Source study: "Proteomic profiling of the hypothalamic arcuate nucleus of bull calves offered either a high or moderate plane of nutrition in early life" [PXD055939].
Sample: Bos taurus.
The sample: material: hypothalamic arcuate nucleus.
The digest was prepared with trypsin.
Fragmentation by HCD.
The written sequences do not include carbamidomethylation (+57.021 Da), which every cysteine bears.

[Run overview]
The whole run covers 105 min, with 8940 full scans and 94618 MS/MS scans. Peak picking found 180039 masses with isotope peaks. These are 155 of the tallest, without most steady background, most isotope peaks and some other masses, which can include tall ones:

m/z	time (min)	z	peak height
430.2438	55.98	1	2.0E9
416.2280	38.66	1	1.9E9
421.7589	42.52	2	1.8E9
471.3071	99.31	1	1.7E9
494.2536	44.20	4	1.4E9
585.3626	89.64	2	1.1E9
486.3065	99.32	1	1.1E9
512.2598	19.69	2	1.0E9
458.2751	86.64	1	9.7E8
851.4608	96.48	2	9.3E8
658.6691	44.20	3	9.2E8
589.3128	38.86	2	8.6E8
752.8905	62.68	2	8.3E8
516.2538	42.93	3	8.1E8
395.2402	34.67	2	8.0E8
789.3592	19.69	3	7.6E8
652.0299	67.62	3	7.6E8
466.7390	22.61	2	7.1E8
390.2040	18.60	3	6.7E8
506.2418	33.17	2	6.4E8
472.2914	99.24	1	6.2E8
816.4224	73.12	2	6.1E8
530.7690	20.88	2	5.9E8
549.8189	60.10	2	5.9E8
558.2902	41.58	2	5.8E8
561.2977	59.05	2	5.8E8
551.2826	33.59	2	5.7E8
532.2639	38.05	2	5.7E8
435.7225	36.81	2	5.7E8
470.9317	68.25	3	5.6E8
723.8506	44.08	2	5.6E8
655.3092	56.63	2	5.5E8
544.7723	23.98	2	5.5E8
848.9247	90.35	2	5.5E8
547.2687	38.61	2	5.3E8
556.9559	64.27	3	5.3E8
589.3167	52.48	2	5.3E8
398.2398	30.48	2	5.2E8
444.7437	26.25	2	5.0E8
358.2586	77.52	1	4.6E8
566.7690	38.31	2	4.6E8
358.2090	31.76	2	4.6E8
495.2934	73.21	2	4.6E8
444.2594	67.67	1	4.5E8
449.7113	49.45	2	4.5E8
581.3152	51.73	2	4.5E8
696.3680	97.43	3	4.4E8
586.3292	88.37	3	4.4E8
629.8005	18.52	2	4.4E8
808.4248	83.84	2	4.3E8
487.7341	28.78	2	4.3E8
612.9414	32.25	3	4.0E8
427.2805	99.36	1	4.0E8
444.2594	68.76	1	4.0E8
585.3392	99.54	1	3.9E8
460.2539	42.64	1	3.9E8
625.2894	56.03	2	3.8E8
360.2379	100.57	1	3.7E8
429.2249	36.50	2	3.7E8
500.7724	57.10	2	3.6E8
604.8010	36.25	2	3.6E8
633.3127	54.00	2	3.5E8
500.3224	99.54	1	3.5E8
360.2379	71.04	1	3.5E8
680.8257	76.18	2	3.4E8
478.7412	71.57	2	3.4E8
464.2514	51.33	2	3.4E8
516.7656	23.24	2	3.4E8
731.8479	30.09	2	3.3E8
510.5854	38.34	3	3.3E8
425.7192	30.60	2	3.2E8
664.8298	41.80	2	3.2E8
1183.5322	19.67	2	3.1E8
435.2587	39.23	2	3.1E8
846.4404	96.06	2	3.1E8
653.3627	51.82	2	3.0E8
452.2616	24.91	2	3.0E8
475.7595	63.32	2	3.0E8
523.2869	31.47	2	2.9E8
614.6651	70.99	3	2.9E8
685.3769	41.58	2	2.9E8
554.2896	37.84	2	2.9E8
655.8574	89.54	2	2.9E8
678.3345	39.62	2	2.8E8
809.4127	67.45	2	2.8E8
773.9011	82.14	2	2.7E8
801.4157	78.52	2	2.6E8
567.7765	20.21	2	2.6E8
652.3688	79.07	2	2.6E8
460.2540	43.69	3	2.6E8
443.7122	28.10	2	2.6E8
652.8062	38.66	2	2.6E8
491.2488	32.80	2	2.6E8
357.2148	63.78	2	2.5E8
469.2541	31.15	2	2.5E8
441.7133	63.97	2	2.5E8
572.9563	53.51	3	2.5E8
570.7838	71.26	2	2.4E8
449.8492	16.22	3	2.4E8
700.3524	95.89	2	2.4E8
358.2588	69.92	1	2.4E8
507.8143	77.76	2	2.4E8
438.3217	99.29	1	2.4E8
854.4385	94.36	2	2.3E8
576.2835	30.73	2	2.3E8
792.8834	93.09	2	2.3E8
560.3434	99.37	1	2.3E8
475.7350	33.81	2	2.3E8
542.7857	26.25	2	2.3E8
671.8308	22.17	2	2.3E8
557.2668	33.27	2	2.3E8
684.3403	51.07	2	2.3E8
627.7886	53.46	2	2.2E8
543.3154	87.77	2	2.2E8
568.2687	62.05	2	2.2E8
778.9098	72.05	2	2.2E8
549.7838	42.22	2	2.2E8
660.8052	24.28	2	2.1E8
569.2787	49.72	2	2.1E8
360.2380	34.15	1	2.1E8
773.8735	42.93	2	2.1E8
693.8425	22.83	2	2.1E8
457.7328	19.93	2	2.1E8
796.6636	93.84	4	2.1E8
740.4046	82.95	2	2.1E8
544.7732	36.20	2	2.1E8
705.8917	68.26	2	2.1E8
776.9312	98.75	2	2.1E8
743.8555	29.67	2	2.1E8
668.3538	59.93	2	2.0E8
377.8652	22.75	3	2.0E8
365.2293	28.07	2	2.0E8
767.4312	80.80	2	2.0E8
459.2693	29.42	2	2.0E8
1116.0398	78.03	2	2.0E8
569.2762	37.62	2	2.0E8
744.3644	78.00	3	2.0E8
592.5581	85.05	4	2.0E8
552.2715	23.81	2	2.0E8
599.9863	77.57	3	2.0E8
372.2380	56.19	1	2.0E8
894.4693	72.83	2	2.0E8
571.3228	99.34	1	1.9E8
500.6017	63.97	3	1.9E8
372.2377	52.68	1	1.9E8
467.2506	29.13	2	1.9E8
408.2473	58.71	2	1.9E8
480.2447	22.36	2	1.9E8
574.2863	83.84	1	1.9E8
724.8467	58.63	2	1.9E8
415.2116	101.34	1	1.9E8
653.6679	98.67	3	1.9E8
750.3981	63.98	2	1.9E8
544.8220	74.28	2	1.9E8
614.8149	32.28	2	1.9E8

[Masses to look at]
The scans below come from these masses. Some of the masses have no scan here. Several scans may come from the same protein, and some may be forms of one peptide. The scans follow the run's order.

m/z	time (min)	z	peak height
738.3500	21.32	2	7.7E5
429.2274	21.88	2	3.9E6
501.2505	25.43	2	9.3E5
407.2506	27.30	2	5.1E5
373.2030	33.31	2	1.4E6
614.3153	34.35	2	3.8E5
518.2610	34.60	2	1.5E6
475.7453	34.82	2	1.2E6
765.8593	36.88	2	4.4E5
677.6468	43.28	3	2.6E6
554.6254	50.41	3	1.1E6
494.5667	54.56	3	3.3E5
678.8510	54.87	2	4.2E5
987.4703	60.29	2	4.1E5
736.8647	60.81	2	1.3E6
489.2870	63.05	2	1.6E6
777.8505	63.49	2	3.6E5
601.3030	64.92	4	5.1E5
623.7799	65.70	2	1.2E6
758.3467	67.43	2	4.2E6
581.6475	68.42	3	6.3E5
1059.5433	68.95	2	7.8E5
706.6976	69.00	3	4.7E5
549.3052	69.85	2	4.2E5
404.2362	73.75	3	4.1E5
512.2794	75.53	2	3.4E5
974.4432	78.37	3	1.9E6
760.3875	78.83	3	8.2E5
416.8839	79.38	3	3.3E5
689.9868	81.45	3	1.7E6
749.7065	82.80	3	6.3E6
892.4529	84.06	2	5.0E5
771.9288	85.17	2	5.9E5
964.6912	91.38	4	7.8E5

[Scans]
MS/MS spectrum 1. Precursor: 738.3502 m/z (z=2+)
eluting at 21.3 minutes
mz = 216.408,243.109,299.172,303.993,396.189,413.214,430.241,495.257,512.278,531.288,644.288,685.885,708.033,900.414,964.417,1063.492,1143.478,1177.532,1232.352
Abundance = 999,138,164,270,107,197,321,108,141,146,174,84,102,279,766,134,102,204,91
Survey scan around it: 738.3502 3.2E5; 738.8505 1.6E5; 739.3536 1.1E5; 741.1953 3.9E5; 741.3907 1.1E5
Annotated peaks: 243.109 is internal QN | 299.172 is b3 | 396.189 is b4-17 | 413.214 is b4 | 430.241 is y4 | 495.257 is b5-17 | 512.278 is b5 | 531.288 is y5 | 644.288 is y12-18^2+ | 900.414 is y9-64 | 964.417 is y9 | 1063.492 is y10 | 1177.532 is y11
Candidates, best first:
1. AVQNVGNM(ox)DTPASR	90%
Protein: Ras GTPase-activating protein 4B (RASA4B, A0A3Q1MDD9)

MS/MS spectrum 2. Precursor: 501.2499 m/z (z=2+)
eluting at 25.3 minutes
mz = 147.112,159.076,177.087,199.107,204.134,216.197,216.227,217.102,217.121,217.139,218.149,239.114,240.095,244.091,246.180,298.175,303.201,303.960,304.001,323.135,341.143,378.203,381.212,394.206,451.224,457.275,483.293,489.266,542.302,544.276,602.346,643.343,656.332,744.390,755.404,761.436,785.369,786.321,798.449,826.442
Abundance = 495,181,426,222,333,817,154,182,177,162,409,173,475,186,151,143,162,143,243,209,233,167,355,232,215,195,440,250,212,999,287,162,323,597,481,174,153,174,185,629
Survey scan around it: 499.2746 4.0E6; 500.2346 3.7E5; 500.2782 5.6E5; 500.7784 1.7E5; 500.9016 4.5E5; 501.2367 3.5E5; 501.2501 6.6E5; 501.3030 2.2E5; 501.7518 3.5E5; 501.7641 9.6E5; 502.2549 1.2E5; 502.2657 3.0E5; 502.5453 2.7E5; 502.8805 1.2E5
Annotated peaks: 147.112 is y1 | 218.149 is y2 | 240.095 is b2-18 | 341.143 is b3-18 | 381.212 is y3 | 544.276 is y4 | 643.343 is y5 | 744.390 is y6
Candidates, best first:
1. EQTVYYAK	99%
Protein: Mitochondrial-processing peptidase subunit beta (PMPCB, Q3SZ71)

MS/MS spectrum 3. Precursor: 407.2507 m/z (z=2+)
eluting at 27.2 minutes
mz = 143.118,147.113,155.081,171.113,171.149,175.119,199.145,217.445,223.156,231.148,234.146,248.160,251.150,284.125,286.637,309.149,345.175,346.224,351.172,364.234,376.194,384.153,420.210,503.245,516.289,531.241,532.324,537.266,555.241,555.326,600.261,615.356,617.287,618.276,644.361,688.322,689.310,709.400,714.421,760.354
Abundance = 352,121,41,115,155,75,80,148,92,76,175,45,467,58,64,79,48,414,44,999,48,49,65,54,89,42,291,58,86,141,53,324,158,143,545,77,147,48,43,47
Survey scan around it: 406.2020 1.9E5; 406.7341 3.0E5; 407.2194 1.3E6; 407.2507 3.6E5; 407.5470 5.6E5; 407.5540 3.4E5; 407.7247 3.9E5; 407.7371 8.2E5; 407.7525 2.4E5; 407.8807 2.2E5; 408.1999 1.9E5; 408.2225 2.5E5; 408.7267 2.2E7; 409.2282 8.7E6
Annotated peaks: 171.149 is a2 | 175.119 is y1 | 199.145 is b2 | 516.289 is y4 | 615.356 is y5 | 714.421 is y6
Candidates, best first:
1. VVVNVQR	90%
Protein: Ras GTPase-activating protein 4B (RASA4B, A0A3Q1MDD9)

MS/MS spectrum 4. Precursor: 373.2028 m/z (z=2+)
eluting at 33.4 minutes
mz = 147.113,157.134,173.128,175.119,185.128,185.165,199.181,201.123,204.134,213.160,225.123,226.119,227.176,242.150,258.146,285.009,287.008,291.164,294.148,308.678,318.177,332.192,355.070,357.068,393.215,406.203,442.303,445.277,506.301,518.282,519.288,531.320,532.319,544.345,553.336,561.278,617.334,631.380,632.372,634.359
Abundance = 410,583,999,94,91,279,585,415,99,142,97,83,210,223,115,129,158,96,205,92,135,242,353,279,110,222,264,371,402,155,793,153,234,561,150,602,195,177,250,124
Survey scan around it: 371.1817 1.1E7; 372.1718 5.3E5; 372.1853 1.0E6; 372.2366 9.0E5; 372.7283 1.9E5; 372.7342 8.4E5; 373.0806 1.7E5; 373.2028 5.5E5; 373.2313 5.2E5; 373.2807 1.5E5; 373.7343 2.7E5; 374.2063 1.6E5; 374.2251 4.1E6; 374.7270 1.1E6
Annotated peaks: 147.113 is y1 | 157.134 is a2 | 185.128 is b2 | 242.150 is b3 | 318.177 is y3 | 561.278 is y5
Candidates, best first:
1. AIGWGNK	95%
Protein: Metaxin-2 (MTX2, F6RBN9)

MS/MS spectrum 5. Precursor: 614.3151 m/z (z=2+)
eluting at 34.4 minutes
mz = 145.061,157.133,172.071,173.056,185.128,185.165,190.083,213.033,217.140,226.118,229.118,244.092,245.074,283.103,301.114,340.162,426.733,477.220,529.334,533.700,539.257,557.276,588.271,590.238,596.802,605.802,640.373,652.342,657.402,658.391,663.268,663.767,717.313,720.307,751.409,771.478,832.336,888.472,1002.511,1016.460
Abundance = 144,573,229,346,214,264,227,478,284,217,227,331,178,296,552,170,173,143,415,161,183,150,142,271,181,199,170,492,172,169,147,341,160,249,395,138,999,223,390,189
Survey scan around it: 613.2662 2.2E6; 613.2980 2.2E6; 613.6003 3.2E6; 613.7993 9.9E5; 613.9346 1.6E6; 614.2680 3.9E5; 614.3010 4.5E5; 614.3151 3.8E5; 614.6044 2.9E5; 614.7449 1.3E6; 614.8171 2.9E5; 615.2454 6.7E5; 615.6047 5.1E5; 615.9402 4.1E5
Annotated peaks: 226.118 is b2 | 340.162 is b3 | 477.220 is b4 | 539.257 is y4 | 557.276 is y9-17^2+ | 605.802 is parent-17^2+ | 652.342 is y5 | 751.409 is y6 | 888.472 is y7 | 1002.511 is y8
Candidates, best first:
1. PQNHVLYSNR	99%
Protein: Stress-induced-phosphoprotein 1 (STIP1, Q3ZBZ8)

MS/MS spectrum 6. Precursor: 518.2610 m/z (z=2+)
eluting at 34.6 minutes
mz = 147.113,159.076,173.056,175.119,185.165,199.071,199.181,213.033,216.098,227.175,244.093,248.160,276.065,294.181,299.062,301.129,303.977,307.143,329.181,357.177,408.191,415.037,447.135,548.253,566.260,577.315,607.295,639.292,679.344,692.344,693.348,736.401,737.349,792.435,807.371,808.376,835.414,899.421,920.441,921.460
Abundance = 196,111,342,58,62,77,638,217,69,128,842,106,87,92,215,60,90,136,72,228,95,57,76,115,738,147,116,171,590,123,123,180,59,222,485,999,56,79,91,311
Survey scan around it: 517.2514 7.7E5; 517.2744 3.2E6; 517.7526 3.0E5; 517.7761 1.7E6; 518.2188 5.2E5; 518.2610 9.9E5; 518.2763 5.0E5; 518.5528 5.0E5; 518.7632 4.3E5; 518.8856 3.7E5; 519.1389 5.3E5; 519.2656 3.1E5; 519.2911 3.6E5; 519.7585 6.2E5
Annotated peaks: 147.113 is y1 | 159.076 is internal GT | 173.056 is b2 | 199.181 is internal LL-28 | 216.098 is a3 | 227.175 is internal LL | 244.093 is b3 | 307.143 is y2 | 329.181 is a4 | 357.177 is b4 | 408.191 is y3 | 548.253 is y5-18 | 566.260 is y5 | 679.344 is y6 | 792.435 is y7
Candidates, best first:
1. DGALLGTTCK	99%
Protein: Coronin-7 (CORO7, Q0V8F1)

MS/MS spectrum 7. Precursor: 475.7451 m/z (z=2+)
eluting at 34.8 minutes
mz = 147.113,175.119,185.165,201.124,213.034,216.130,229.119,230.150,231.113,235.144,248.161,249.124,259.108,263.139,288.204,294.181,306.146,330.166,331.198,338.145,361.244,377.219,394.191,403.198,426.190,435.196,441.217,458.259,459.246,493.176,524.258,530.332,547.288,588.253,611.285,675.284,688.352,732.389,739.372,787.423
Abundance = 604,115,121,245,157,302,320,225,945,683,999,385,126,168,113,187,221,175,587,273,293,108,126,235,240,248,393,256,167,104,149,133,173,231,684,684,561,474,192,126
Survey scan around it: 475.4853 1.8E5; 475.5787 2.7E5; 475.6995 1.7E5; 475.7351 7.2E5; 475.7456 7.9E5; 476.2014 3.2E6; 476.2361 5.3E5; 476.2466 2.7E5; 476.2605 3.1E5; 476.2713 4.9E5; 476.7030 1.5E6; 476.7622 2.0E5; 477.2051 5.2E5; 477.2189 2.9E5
Annotated peaks: 147.113 is y1 | 235.144 is a2 | 263.139 is b2 | 331.198 is y3 | 688.352 is y6 | 787.423 is y7
Candidates, best first:
1. YVELDPSK	99%
Protein: Ras GTPase-activating protein 4B (RASA4B, A0A3Q1MDD9)

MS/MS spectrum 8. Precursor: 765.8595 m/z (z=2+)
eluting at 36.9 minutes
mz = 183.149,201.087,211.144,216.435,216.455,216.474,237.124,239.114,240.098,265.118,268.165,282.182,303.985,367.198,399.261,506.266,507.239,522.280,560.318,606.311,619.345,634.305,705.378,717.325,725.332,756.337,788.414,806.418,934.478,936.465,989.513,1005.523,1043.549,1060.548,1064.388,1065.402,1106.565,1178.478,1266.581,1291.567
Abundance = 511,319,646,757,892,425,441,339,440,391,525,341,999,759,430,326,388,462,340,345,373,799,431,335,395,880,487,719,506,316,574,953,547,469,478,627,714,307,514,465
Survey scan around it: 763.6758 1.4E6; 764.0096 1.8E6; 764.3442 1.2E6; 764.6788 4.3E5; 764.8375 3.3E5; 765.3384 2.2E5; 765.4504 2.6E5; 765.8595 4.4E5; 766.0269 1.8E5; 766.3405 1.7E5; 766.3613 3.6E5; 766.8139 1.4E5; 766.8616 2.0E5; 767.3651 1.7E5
Annotated peaks: 237.124 is a2 | 265.118 is b2 | 507.239 is y5 | 606.311 is y6 | 705.378 is y7 | 788.414 is y8-18 | 806.418 is y8 | 934.478 is y9 | 1005.523 is y10 | 1106.565 is y11 | 1266.581 is y12
Candidates, best first:
1. YTCTAQTVVDSASK	99%
Protein: Contactin-2 (CNTN2, E1BPC9)

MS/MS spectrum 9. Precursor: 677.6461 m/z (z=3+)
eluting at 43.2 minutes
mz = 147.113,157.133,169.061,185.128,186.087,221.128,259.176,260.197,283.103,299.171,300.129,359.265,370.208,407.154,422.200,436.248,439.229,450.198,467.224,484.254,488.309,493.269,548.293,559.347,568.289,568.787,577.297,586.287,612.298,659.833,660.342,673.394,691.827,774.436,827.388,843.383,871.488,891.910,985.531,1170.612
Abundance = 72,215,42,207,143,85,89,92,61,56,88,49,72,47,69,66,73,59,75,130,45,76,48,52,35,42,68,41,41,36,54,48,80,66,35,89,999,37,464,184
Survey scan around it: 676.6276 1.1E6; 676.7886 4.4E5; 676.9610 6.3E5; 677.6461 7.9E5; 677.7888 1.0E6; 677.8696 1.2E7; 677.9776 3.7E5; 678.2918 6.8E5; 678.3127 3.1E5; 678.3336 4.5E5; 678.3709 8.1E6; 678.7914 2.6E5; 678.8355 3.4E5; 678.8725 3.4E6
Annotated peaks: 221.128 is a2 | 659.833 is y11-64^2+ | 691.827 is y11^2+ | 827.388 is y14^2+ | 891.910 is y15^2+
Candidates, best first:
1. TFEGVDPQNTSM(ox)RDVYR	35%

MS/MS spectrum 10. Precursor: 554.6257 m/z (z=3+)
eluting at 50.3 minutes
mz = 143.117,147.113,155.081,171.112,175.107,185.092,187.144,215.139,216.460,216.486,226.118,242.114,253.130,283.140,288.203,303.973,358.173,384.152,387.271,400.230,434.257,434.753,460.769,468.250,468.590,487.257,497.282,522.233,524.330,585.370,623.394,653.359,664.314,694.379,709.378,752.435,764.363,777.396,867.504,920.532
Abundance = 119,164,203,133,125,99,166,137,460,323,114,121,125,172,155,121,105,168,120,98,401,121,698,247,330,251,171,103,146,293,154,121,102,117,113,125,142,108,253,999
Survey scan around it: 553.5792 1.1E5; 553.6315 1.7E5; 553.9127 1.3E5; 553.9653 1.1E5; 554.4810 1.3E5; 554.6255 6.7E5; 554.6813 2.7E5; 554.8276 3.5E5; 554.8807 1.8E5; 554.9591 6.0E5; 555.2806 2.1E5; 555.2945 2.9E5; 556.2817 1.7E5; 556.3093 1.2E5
Annotated peaks: 175.107 is a2 | 185.092 is b2-18 | 242.114 is b3-18 | 384.152 is internal PGGDG | 387.271 is y3 | 460.769 is y8^2+ | 468.250 is y14^3+ | 487.257 is y15^3+ | 524.330 is y4 | 623.394 is y5 | 752.435 is y6 | 920.532 is y8
Candidates, best first:
1. TTGPGGDGVPAEVHIVR	90%
Protein: Contactin-2 (CNTN2, E1BPC9)

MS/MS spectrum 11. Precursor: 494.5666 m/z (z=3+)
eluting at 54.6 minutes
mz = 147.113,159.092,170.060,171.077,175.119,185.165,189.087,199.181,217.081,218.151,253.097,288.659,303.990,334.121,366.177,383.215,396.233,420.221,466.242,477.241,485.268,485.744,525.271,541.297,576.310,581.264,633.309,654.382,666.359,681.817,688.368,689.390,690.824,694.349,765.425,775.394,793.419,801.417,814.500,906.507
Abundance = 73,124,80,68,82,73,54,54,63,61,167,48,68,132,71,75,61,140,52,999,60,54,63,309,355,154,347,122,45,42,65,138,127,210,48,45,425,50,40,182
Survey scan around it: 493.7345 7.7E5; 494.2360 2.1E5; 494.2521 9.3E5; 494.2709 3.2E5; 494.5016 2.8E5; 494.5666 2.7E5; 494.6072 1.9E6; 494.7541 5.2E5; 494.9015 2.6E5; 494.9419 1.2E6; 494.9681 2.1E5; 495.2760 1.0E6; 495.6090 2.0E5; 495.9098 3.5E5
Annotated peaks: 175.119 is y1 | 189.087 is a2 | 217.081 is b2 | 396.233 is y6^2+ | 525.271 is y8^2+ | 633.309 is y10^2+ | 681.817 is y11-18^2+ | 690.824 is y11^2+
Candidates, best first:
1. TDSEEEIREAFR	85%
Protein: Calmodulin (CALM, P62157)

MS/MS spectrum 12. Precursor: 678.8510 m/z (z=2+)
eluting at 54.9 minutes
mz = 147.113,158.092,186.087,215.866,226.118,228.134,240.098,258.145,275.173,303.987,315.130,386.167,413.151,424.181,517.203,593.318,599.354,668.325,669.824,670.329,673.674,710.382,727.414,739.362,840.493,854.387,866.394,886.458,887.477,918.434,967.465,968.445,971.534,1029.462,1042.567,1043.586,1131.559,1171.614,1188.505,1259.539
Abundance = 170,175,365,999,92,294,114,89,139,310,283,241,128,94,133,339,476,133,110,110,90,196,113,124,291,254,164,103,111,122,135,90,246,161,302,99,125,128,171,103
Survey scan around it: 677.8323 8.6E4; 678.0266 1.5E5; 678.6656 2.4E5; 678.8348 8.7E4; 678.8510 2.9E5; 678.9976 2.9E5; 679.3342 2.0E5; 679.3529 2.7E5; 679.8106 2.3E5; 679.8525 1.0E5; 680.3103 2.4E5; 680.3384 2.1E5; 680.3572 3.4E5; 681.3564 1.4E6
Annotated peaks: 147.113 is y1 | 158.092 is a2 | 186.087 is b2 | 258.145 is y3-17 | 275.173 is y3 | 315.130 is b3 | 386.167 is b4 | 517.203 is b5 | 599.354 is y7 | 710.382 is y8-17 | 727.414 is y8 | 840.493 is y9 | 971.534 is y10 | 1042.567 is y11 | 1171.614 is y12
Candidates, best first:
1. NAEAMLQGPGLAGK	99%
Protein: Protein flightless-1 homolog (FLII, A0AAA9TC31)

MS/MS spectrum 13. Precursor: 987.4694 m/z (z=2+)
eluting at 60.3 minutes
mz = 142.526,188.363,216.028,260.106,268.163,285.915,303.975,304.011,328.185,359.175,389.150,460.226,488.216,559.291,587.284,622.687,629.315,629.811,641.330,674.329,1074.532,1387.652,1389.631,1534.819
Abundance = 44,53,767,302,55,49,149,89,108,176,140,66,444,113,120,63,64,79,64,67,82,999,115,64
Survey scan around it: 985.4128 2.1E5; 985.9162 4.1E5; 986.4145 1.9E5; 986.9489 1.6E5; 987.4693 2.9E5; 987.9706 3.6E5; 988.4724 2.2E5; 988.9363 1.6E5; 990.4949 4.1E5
Annotated peaks: 260.106 is b2 | 328.185 is internal VEV | 359.175 is b3 | 389.150 is internal CVE | 488.216 is b4 | 559.291 is a5 | 587.284 is b5 | 674.329 is y6 | 1074.532 is y10 | 1387.652 is y13
Candidates, best first:
1. VCVEVPSETEAVQGNPMK	90%
Protein: Sodium channel regulatory subunit beta-3 (SCN3B, Q2KI11)

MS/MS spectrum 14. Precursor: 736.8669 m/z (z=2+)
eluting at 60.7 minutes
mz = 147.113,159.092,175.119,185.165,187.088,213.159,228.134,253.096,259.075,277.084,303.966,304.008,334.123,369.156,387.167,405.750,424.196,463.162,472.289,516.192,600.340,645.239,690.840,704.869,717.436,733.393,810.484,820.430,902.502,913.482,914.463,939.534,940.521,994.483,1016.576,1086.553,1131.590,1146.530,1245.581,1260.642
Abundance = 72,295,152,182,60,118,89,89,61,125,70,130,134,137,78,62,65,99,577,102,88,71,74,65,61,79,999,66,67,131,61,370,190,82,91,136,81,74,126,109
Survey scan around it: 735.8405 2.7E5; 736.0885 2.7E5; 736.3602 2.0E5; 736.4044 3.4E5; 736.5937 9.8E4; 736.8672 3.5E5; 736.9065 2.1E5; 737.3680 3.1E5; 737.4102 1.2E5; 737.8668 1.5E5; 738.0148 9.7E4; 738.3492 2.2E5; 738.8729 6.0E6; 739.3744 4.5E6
Annotated peaks: 159.092 is W immonium | 175.119 is y1 | 259.075 is internal M(ox)E-18 | 277.084 is internal M(ox)E | 334.123 is internal WM(ox) | 369.156 is b3-18 | 387.167 is b3 | 405.750 is y7^2+ | 463.162 is internal WM(ox)E | 472.289 is y4 | 516.192 is b4-18 | 600.340 is y5 | 645.239 is b5-18 | 704.869 is parent-64^2+ | 810.484 is y7 | 939.534 is y8 | 1086.553 is y9
Candidates, best first:
1. EAWM(ox)EPLQPTVR	99%
Protein: Ras GTPase-activating protein 4B (RASA4B, A0A3Q1MDD9)

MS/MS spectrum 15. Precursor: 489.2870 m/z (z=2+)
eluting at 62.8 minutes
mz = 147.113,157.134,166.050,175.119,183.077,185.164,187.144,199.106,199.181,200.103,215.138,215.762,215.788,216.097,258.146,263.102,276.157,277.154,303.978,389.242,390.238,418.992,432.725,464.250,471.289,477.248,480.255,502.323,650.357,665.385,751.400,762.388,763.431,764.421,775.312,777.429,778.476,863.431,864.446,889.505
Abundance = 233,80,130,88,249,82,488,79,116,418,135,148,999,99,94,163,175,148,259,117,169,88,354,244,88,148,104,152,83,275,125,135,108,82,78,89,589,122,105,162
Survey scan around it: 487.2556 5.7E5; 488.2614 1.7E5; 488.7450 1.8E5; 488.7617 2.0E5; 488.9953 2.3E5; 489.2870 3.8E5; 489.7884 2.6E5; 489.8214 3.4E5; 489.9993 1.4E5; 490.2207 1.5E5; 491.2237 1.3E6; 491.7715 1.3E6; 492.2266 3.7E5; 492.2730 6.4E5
Annotated peaks: 147.113 is y1 | 183.077 is b2-17 | 200.103 is b2 | 258.146 is y2-18 | 276.157 is y2 | 389.242 is y3 | 390.238 is internal LYL | 502.323 is y4 | 665.385 is y5 | 778.476 is y6 | 889.505 is y7-17
Candidates, best first:
1. AQLYLLEK	99%
Protein: MCC regulator of WNT signaling pathway (MCC, A0AAA9SCW2)

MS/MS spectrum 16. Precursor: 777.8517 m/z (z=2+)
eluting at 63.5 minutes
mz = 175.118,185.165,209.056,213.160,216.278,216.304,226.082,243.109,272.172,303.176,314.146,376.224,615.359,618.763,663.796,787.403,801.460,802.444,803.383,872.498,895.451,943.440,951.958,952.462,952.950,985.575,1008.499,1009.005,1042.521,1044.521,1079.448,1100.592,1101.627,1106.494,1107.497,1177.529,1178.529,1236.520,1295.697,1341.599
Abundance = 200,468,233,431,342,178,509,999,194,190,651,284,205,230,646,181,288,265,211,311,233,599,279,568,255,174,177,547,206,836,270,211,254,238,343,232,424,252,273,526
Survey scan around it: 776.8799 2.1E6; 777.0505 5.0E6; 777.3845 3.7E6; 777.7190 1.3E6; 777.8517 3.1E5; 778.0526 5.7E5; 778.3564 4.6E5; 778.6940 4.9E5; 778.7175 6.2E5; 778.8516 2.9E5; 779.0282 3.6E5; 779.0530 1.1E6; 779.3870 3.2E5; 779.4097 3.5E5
Annotated peaks: 663.796 is y13^2+
Candidates, best first:
1. DIPNMFM(ox)DSAGGVGK	35%
2. DIPNM(ox)FMDSAGGVGK	25%
The peaks do not settle the modification site.
Protein: Erlin-2 (ERLIN2, Q1RMU4), if the peptide is right
Likely interfering peptide: NQALNTDNYGHDLASVQALQR [z=3] - 175.118 is y1 | 243.109 is b2 | 303.176 is y2 | 314.146 is b3 | 615.359 is y5 | 801.460 is y7 | 872.498 is y8 | 985.575 is y9

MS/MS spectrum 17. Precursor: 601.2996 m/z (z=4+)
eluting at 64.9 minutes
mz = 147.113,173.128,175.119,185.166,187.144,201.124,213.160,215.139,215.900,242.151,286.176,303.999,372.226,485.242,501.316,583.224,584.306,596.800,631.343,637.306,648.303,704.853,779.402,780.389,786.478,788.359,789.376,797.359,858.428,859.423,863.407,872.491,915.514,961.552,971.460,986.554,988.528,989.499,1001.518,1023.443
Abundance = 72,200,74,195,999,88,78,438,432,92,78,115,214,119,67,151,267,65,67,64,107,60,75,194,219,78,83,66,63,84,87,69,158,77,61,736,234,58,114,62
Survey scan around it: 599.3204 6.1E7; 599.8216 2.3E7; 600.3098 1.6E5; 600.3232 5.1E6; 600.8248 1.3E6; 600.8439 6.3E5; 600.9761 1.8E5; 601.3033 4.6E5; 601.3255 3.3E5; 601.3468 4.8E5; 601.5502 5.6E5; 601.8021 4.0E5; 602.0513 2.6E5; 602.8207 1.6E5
Annotated peaks: 147.113 is y1 | 187.144 is y3^2+ | 596.800 is parent-18^4+ | 779.402 is y13^2+
Candidates, best first:
1. CIQINTDSSLLNSEFCFILK	40%
Protein: Protein flightless-1 homolog (FLII, A0AAA9TC31), if the peptide is right

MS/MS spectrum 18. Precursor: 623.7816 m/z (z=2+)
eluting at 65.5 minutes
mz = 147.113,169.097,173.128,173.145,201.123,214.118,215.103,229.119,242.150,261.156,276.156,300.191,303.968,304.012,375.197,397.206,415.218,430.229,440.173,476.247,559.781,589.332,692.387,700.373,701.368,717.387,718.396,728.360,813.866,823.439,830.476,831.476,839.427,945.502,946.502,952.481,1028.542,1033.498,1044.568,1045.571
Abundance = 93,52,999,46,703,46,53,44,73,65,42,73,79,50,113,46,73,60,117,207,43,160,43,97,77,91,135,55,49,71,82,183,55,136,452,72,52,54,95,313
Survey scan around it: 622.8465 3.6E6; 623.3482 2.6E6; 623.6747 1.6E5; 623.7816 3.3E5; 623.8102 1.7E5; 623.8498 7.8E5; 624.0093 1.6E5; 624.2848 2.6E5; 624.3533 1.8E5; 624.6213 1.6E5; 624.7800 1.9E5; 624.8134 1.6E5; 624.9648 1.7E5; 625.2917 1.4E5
Annotated peaks: 147.113 is y1 | 276.156 is y2 | 823.439 is y7 | 952.481 is y8
Candidates, best first:
1. M(ox)M(ox)EMFGLVEK	85%
Protein: Collagen alpha-1(XIV) chain (COL14A1, E1BA17)
Likely interfering peptide: SLVDLQLTNNK [z=2] - 201.123 is b2 | 261.156 is y2 | 300.191 is b3 | 375.197 is y3 | 415.218 is b4 | 476.247 is y4 | 589.332 is y5 | 717.387 is y6 | 830.476 is y7 | 945.502 is y8 | 1044.568 is y9

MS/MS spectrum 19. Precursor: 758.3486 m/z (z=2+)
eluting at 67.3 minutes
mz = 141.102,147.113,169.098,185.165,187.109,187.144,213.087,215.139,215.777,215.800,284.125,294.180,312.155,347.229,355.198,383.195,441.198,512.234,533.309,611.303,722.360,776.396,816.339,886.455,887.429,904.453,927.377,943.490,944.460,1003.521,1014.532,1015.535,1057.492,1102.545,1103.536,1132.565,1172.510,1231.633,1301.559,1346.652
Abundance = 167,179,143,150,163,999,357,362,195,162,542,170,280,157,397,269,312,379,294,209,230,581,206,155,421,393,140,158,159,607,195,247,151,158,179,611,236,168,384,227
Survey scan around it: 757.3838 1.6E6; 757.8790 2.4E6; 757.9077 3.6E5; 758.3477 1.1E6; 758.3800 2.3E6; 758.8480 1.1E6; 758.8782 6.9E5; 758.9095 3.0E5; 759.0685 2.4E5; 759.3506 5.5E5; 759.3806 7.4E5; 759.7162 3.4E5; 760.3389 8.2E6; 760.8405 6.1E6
Annotated peaks: 147.113 is y1 | 187.144 is a2 | 215.139 is b2 | 294.180 is y2 | 441.198 is b4-18 | 816.339 is y6 | 1057.492 is y8 | 1172.510 is y9 | 1301.559 is y10
Candidates, best first:
1. TLEDLQDEYDFK	99%
Protein: Signal transducer and activator of transcription (STAT1, A0A3Q1ME65)
Likely interfering peptide: APDVEVQGADWSLK [z=2] - 169.098 is b2 | 284.125 is b3 | 347.229 is y3 | 383.195 is b4 | 512.234 is b5 | 533.309 is y4 | 611.303 is b6 | 776.396 is y7 | 904.453 is y8 | 1003.521 is y9 | 1132.565 is y10 | 1231.633 is y11 | 1346.652 is y12

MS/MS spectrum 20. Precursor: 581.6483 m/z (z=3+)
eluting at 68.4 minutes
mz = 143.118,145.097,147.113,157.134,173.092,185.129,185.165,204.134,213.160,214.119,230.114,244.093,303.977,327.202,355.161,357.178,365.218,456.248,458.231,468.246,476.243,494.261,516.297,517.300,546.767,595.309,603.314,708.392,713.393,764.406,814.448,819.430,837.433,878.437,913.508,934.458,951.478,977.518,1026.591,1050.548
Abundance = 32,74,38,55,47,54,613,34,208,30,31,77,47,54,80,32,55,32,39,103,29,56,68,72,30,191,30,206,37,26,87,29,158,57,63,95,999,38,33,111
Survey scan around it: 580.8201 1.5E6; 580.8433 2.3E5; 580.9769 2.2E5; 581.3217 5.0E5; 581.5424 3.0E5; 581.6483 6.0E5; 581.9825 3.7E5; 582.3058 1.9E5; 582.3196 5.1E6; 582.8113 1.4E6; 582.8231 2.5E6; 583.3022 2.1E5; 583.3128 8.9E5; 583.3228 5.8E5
Annotated peaks: 145.097 is a2 | 147.113 is y1 | 173.092 is b2 | 230.114 is b3 | 458.231 is b5 | 713.393 is y7 | 814.448 is y8 | 913.508 is y9 | 1026.591 is y10
Candidates, best first:
1. TAGLDTSALVTGLHASTK	90%
Protein: Contactin-2 (CNTN2, E1BPC9)

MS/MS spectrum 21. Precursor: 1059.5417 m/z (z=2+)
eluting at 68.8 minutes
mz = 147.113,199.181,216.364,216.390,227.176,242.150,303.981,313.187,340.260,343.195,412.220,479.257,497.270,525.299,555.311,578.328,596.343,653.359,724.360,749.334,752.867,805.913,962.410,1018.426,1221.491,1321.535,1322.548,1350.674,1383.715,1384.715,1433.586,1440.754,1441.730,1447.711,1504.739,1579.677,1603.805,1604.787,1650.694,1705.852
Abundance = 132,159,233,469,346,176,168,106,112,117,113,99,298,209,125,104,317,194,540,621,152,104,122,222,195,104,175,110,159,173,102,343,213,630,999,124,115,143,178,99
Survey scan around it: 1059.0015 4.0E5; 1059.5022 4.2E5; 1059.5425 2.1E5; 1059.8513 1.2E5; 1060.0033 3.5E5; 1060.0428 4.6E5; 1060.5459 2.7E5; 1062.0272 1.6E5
Annotated peaks: 343.195 is b4 | 497.270 is b6-18 | 596.343 is b7-18 | 653.359 is b8-18 | 724.360 is y13^2+ | 752.867 is y14^2+ | 1350.674 is y12 | 1383.715 is y13-64 | 1384.715 is y13-64 iso1 | 1447.711 is y13 | 1504.739 is y14 | 1603.805 is y15
Candidates, best first:
1. ASALATVGPPTELM(ox)TSEVTAR	90%
Protein: Collagen alpha-1(XIV) chain (COL14A1, E1BA17)

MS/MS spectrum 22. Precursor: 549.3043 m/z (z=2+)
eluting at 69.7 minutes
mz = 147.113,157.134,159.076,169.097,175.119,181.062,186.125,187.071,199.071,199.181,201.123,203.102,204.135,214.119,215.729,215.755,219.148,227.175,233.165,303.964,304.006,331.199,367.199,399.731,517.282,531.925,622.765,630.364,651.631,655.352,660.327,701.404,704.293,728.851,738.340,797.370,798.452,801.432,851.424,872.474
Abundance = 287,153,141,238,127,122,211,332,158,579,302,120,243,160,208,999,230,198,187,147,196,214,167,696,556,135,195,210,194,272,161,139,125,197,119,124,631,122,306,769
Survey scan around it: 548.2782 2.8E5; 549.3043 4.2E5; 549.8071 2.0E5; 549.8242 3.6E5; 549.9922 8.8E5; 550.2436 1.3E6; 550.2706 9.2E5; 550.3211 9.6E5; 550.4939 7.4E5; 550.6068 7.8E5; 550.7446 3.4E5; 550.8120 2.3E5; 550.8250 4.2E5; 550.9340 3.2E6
Annotated peaks: 147.113 is y1 | 159.076 is a2 | 187.071 is b2 | 399.731 is y7^2+ | 517.282 is y4 | 630.364 is y5 | 701.404 is y6 | 798.452 is y7
Candidates, best first:
1. GEIPALPLCK	99%
Protein: a variant or close relative of Mitochondrial-processing peptidase subunit beta (PMPCB, Q3SZ71)

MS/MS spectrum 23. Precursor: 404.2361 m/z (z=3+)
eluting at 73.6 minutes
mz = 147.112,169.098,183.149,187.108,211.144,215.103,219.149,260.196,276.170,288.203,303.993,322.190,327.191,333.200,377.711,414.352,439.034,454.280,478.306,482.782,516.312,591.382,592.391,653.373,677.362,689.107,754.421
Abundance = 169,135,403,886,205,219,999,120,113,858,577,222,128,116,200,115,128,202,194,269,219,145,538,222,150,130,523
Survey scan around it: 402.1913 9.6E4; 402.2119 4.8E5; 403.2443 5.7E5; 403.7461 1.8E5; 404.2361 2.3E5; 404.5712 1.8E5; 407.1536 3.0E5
Annotated peaks: 183.149 is internal PL-28 | 211.144 is internal PL | 219.149 is a2 | 288.203 is y2 | 322.190 is y8^3+ | 327.191 is y5^2+ | 377.711 is y6^2+ | 482.782 is y8^2+ | 516.312 is y4 | 653.373 is y5 | 677.362 is internal PLTHLD | 754.421 is y6
Candidates, best first:
1. FVPLTHLDLR	99%
Protein: SLIT and NTRK like family member 5 (SLITRK5, E1B8X9)

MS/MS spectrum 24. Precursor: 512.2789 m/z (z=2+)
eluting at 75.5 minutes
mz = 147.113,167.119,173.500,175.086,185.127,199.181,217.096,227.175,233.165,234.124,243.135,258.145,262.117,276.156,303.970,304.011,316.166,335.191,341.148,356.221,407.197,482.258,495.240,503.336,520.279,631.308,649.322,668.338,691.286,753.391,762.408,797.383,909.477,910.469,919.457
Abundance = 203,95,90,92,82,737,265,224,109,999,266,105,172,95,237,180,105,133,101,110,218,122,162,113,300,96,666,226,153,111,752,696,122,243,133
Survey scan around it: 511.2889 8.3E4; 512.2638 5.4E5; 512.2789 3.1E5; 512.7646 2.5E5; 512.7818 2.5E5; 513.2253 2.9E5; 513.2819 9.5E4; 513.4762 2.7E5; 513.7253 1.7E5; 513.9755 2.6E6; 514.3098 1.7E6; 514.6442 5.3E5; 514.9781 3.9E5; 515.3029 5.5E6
Annotated peaks: 147.113 is y1 | 199.181 is a2 | 227.175 is b2 | 335.191 is y3 | 356.221 is b3 | 482.258 is y4 | 668.338 is y5 | 797.383 is y6 | 910.469 is y7
Candidates, best first:
1. IIEWFTSK	99%
Protein: Ectonucleotide pyrophosphatase/phosphodiesterase family member 5 (ENPP5, F1N5W4)
Likely interfering peptide: NFIELMEK [z=2] - 262.117 is b2 | 276.156 is y2 | 407.197 is y3 | 520.279 is y4 | 649.322 is y5 | 762.408 is y6 | 909.477 is y7

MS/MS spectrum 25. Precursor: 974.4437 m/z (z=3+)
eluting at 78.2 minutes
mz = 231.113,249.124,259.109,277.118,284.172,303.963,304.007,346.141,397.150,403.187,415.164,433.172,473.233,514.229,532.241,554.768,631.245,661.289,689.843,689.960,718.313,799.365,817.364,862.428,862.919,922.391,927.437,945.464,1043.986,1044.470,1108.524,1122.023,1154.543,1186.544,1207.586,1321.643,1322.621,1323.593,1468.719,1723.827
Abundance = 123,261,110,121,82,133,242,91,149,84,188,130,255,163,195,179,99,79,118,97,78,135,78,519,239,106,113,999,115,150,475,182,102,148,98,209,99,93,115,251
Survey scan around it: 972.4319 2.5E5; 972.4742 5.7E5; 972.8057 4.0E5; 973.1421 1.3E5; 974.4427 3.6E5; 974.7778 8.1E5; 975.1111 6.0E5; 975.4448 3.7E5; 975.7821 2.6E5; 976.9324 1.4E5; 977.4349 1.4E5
Annotated peaks: 249.124 is a2 | 259.109 is b2-18 | 277.118 is b2 | 284.172 is y2 | 346.141 is b3-18 | 433.172 is b4-18 | 473.233 is y7^2+ | 532.241 is b5-18 | 554.768 is y8^2+ | 661.289 is b6-18 | 718.313 is b7-18 | 817.364 is b8-18 | 862.428 is y14^2+ | 945.464 is y7 | 1043.986 is y17^2+ | 1108.524 is y8 | 1122.023 is y19^2+ | 1154.543 is y20-64^2+ | 1186.544 is y20^2+ | 1207.586 is y9 | 1321.643 is y10 | 1468.719 is y11 | 1723.827 is y14
Candidates, best first:
1. EFSSVEGVSM(ox)EPGTFNVYPCYQLHK	90%
Protein: Collagen alpha-1(XIV) chain (COL14A1, E1BA17)

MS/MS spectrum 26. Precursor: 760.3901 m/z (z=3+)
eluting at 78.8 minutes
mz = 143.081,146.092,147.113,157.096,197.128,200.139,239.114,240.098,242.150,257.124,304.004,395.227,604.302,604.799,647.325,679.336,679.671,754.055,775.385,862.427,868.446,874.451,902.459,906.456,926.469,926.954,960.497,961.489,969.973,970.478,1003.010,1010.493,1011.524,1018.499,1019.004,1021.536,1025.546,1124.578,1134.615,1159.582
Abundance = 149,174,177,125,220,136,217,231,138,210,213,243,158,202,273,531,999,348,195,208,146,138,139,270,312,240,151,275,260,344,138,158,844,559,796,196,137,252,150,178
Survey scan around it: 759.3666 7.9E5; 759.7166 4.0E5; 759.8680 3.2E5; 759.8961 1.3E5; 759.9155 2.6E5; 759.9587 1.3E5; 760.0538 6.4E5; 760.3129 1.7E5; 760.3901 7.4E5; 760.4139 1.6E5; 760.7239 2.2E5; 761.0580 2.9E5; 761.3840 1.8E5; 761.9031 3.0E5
Annotated peaks: 239.114 is b2-18 | 240.098 is b2-17 | 257.124 is b2 | 647.325 is y6 | 679.336 is b6-18 | 754.055 is parent-18^3+ | 775.385 is y7 | 874.451 is y8 | 906.456 is y17^2+ | 1003.010 is y19-17^2+ | 1011.524 is y19^2+ | 1159.582 is y11
Candidates, best first:
1. QQPLTELATHGDLVQGAAWSR at M+1	90%
Protein: Coronin-7 (CORO7, Q0V8F1)

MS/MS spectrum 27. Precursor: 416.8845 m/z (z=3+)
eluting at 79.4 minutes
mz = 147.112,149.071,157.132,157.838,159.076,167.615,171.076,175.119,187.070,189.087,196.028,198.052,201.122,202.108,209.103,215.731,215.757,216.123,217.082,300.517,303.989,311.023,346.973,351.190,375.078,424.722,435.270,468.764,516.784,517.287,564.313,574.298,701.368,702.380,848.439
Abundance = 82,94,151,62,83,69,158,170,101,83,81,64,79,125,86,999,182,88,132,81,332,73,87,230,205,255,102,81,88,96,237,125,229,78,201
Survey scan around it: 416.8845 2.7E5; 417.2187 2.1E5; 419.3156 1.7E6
Annotated peaks: 175.119 is y1 | 189.087 is a2 | 217.082 is b2 | 351.190 is y5^2+ | 424.722 is y6^2+ | 435.270 is y3 | 516.784 is y8^2+ | 517.287 is y8^2+ iso1 | 564.313 is y4 | 574.298 is y9^2+ | 701.368 is y5 | 848.439 is y6
Candidates, best first:
1. TDALFHEFLR	99%
Protein: CACN subunit beta associated regulatory protein (CBARP, E1BI93)

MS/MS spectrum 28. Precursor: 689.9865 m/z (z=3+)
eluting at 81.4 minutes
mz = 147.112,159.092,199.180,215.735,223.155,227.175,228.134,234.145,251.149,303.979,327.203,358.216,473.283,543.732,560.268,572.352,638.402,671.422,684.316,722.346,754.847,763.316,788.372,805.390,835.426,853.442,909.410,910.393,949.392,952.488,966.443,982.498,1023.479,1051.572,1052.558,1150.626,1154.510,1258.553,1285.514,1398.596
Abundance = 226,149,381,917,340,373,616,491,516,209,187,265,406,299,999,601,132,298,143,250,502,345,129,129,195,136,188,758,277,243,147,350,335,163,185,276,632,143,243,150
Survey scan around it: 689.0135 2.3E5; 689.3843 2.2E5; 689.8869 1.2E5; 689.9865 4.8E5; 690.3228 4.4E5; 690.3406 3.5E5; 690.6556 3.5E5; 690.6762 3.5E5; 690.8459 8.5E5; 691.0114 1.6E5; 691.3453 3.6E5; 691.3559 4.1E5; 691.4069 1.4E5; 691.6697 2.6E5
Annotated peaks: -
Candidates, best first: no peptide assigned

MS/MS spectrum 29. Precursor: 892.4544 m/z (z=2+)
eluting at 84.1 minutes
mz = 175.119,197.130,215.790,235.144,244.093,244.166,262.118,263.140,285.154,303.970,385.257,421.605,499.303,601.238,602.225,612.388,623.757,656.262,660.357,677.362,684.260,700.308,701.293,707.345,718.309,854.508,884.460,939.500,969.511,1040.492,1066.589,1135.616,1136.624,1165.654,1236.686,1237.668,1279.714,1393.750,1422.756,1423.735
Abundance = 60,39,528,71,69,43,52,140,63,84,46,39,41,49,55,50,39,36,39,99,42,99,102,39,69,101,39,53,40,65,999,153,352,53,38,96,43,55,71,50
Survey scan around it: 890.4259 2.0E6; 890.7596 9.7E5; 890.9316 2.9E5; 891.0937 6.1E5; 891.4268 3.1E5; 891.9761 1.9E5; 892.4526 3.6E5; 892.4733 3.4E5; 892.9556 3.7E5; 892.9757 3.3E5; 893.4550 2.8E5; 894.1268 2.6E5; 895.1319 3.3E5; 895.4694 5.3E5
Annotated peaks: 175.119 is y1 | 197.130 is internal VP | 244.093 is b2 | 262.118 is internal NF | 385.257 is y3 | 499.303 is y4 | 601.238 is b5-18 | 602.225 is b5-17 | 612.388 is y5 | 700.308 is b6-18 | 701.293 is b6-17 | 718.309 is b6 | 854.508 is y7 | 1066.589 is y9 | 1165.654 is y10 | 1279.714 is y11 | 1393.750 is y12
Candidates, best first:
1. ENFNNVPDLELNPIR	99%
Protein: Calcineurin B homologous protein 3 (TESC, F1MDB6)

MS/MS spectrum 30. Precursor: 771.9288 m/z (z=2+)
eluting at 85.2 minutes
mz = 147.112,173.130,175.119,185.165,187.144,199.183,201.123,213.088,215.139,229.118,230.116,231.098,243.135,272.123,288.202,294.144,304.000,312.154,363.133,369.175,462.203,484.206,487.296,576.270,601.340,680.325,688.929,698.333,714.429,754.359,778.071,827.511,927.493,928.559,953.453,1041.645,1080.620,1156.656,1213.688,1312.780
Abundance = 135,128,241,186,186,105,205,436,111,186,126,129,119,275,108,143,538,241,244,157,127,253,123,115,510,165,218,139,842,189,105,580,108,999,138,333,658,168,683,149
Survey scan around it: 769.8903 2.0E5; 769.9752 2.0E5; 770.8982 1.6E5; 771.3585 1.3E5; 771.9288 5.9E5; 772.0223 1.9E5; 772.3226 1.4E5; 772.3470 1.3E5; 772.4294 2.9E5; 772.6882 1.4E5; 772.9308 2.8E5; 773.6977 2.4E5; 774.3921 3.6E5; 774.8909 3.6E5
Annotated peaks: 173.130 is internal TV-28 | 175.119 is y1 | 187.144 is internal LT-28 | 201.123 is internal TV | 213.088 is b2-18 | 215.139 is internal LT | 229.118 is internal DL | 231.098 is b2 | 272.123 is internal VGD | 288.202 is y2 | 312.154 is b3-18 | 369.175 is b4-18 | 484.206 is b5-18 | 487.296 is y4 | 601.340 is y5 | 698.333 is b7-18 | 714.429 is y6 | 827.511 is y7 | 928.559 is y8 | 1041.645 is y9 | 1156.656 is y10 | 1213.688 is y11 | 1312.780 is y12
Candidates, best first:
1. ETVGDLTILNAQLR	99%
Protein: Contactin-2 (CNTN2, E1BPC9)

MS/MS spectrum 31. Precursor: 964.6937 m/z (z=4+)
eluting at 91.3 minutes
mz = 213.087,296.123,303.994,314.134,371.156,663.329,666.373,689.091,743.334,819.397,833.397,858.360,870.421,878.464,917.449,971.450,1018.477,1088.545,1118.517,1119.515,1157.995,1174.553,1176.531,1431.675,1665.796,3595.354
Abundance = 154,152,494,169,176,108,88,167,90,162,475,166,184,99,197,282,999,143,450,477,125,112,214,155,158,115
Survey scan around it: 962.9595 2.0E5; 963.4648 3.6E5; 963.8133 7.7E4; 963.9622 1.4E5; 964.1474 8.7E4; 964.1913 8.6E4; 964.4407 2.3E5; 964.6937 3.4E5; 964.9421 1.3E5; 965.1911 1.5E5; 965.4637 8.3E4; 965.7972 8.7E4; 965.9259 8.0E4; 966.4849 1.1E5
Annotated peaks: 213.087 is internal PD | 296.123 is internal PDT-18 | 314.134 is internal PDT | 371.156 is internal PASD | 743.334 is b6 | 833.397 is y14^2+ | 858.360 is b7 | 917.449 is y8 | 971.450 is b8 | 1018.477 is y18^2+ | 1118.517 is b9 | 1119.515 is b9 iso1 | 1174.553 is y10 | 1176.531 is y21^2+ | 1431.675 is y12 | 1665.796 is y14
Candidates, best first:
1. TVEFHEDLFPDTAGCVPASDPHAWWAGSDQQVQR at M+2	90%
Protein: Coronin-7 (CORO7, Q0V8F1)

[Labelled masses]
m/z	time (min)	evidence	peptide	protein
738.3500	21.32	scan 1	AVQNVGNM(ox)DTPASR	RASA4B
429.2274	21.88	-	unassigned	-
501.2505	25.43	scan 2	EQTVYYAK	PMPCB
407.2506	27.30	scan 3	VVVNVQR	RASA4B
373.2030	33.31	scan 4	AIGWGNK	MTX2
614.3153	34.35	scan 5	PQNHVLYSNR	STIP1
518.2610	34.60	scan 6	DGALLGTTCK	CORO7
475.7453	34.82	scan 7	YVELDPSK	RASA4B
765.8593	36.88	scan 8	YTCTAQTVVDSASK	CNTN2
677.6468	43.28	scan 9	TFEGVDPQNTSM(ox)RDVYR (only a guess)	-
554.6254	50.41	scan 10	TTGPGGDGVPAEVHIVR	CNTN2
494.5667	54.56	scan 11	TDSEEEIREAFR	CALM
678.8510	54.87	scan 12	NAEAMLQGPGLAGK	FLII
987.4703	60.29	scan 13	VCVEVPSETEAVQGNPMK	SCN3B
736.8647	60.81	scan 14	EAWM(ox)EPLQPTVR	RASA4B
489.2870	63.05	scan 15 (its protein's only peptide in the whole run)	AQLYLLEK	MCC (rests on one peptide)
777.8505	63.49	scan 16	DIPNMFM(ox)DSAGGVGK (only a guess)	ERLIN2, if the peptide is right
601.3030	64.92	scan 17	CIQINTDSSLLNSEFCFILK (only a guess)	FLII, if the peptide is right
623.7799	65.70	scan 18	M(ox)M(ox)EMFGLVEK	COL14A1
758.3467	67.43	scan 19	TLEDLQDEYDFK	STAT1
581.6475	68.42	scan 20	TAGLDTSALVTGLHASTK	CNTN2
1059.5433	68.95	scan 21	ASALATVGPPTELM(ox)TSEVTAR	COL14A1
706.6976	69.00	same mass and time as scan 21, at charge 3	ASALATVGPPTELM(ox)TSEVTAR	COL14A1
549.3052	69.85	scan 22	GEIPALPLCK	a variant or close relative of PMPCB
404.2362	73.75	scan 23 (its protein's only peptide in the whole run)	FVPLTHLDLR	SLITRK5 (rests on one peptide)
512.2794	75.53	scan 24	IIEWFTSK	ENPP5
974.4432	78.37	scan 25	EFSSVEGVSM(ox)EPGTFNVYPCYQLHK	COL14A1
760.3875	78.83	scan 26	QQPLTELATHGDLVQGAAWSR at M+1	CORO7
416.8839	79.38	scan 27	TDALFHEFLR	CBARP
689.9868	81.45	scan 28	unassigned	-
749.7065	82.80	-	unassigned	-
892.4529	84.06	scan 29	ENFNNVPDLELNPIR	TESC
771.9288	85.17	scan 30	ETVGDLTILNAQLR	CNTN2
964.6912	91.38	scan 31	TVEFHEDLFPDTAGCVPASDPHAWWAGSDQQVQR at M+2	CORO7

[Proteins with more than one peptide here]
- Scans 1, 3, 7 and 14: 4 peptides of Ras GTPase-activating protein 4B (RASA4B, A0A3Q1MDD9). These scans cover residues 215-221, 380-387, 505-518 and 521-532 of its 797 residues.
- Scans 2 and 22: 2 peptides of Mitochondrial-processing peptidase subunit beta (PMPCB, Q3SZ71) or of its close relatives.
- Scans 6, 26 and 31: 3 peptides of Coronin-7 (CORO7, Q0V8F1). These scans cover residues 158-188 and 349-382 of its 915 residues.
- Scans 8, 10, 20 and 30: 4 peptides of Contactin-2 (CNTN2, E1BPC9). These scans cover residues 567-580, 585-598, 866-883 and 986-1002 of its 1040 residues.
- Scans 18, 21 and 25: 3 peptides of Collagen alpha-1(XIV) chain (COL14A1, E1BA17). These scans cover residues 355-375 and 1241-1275 of its 1789 residues.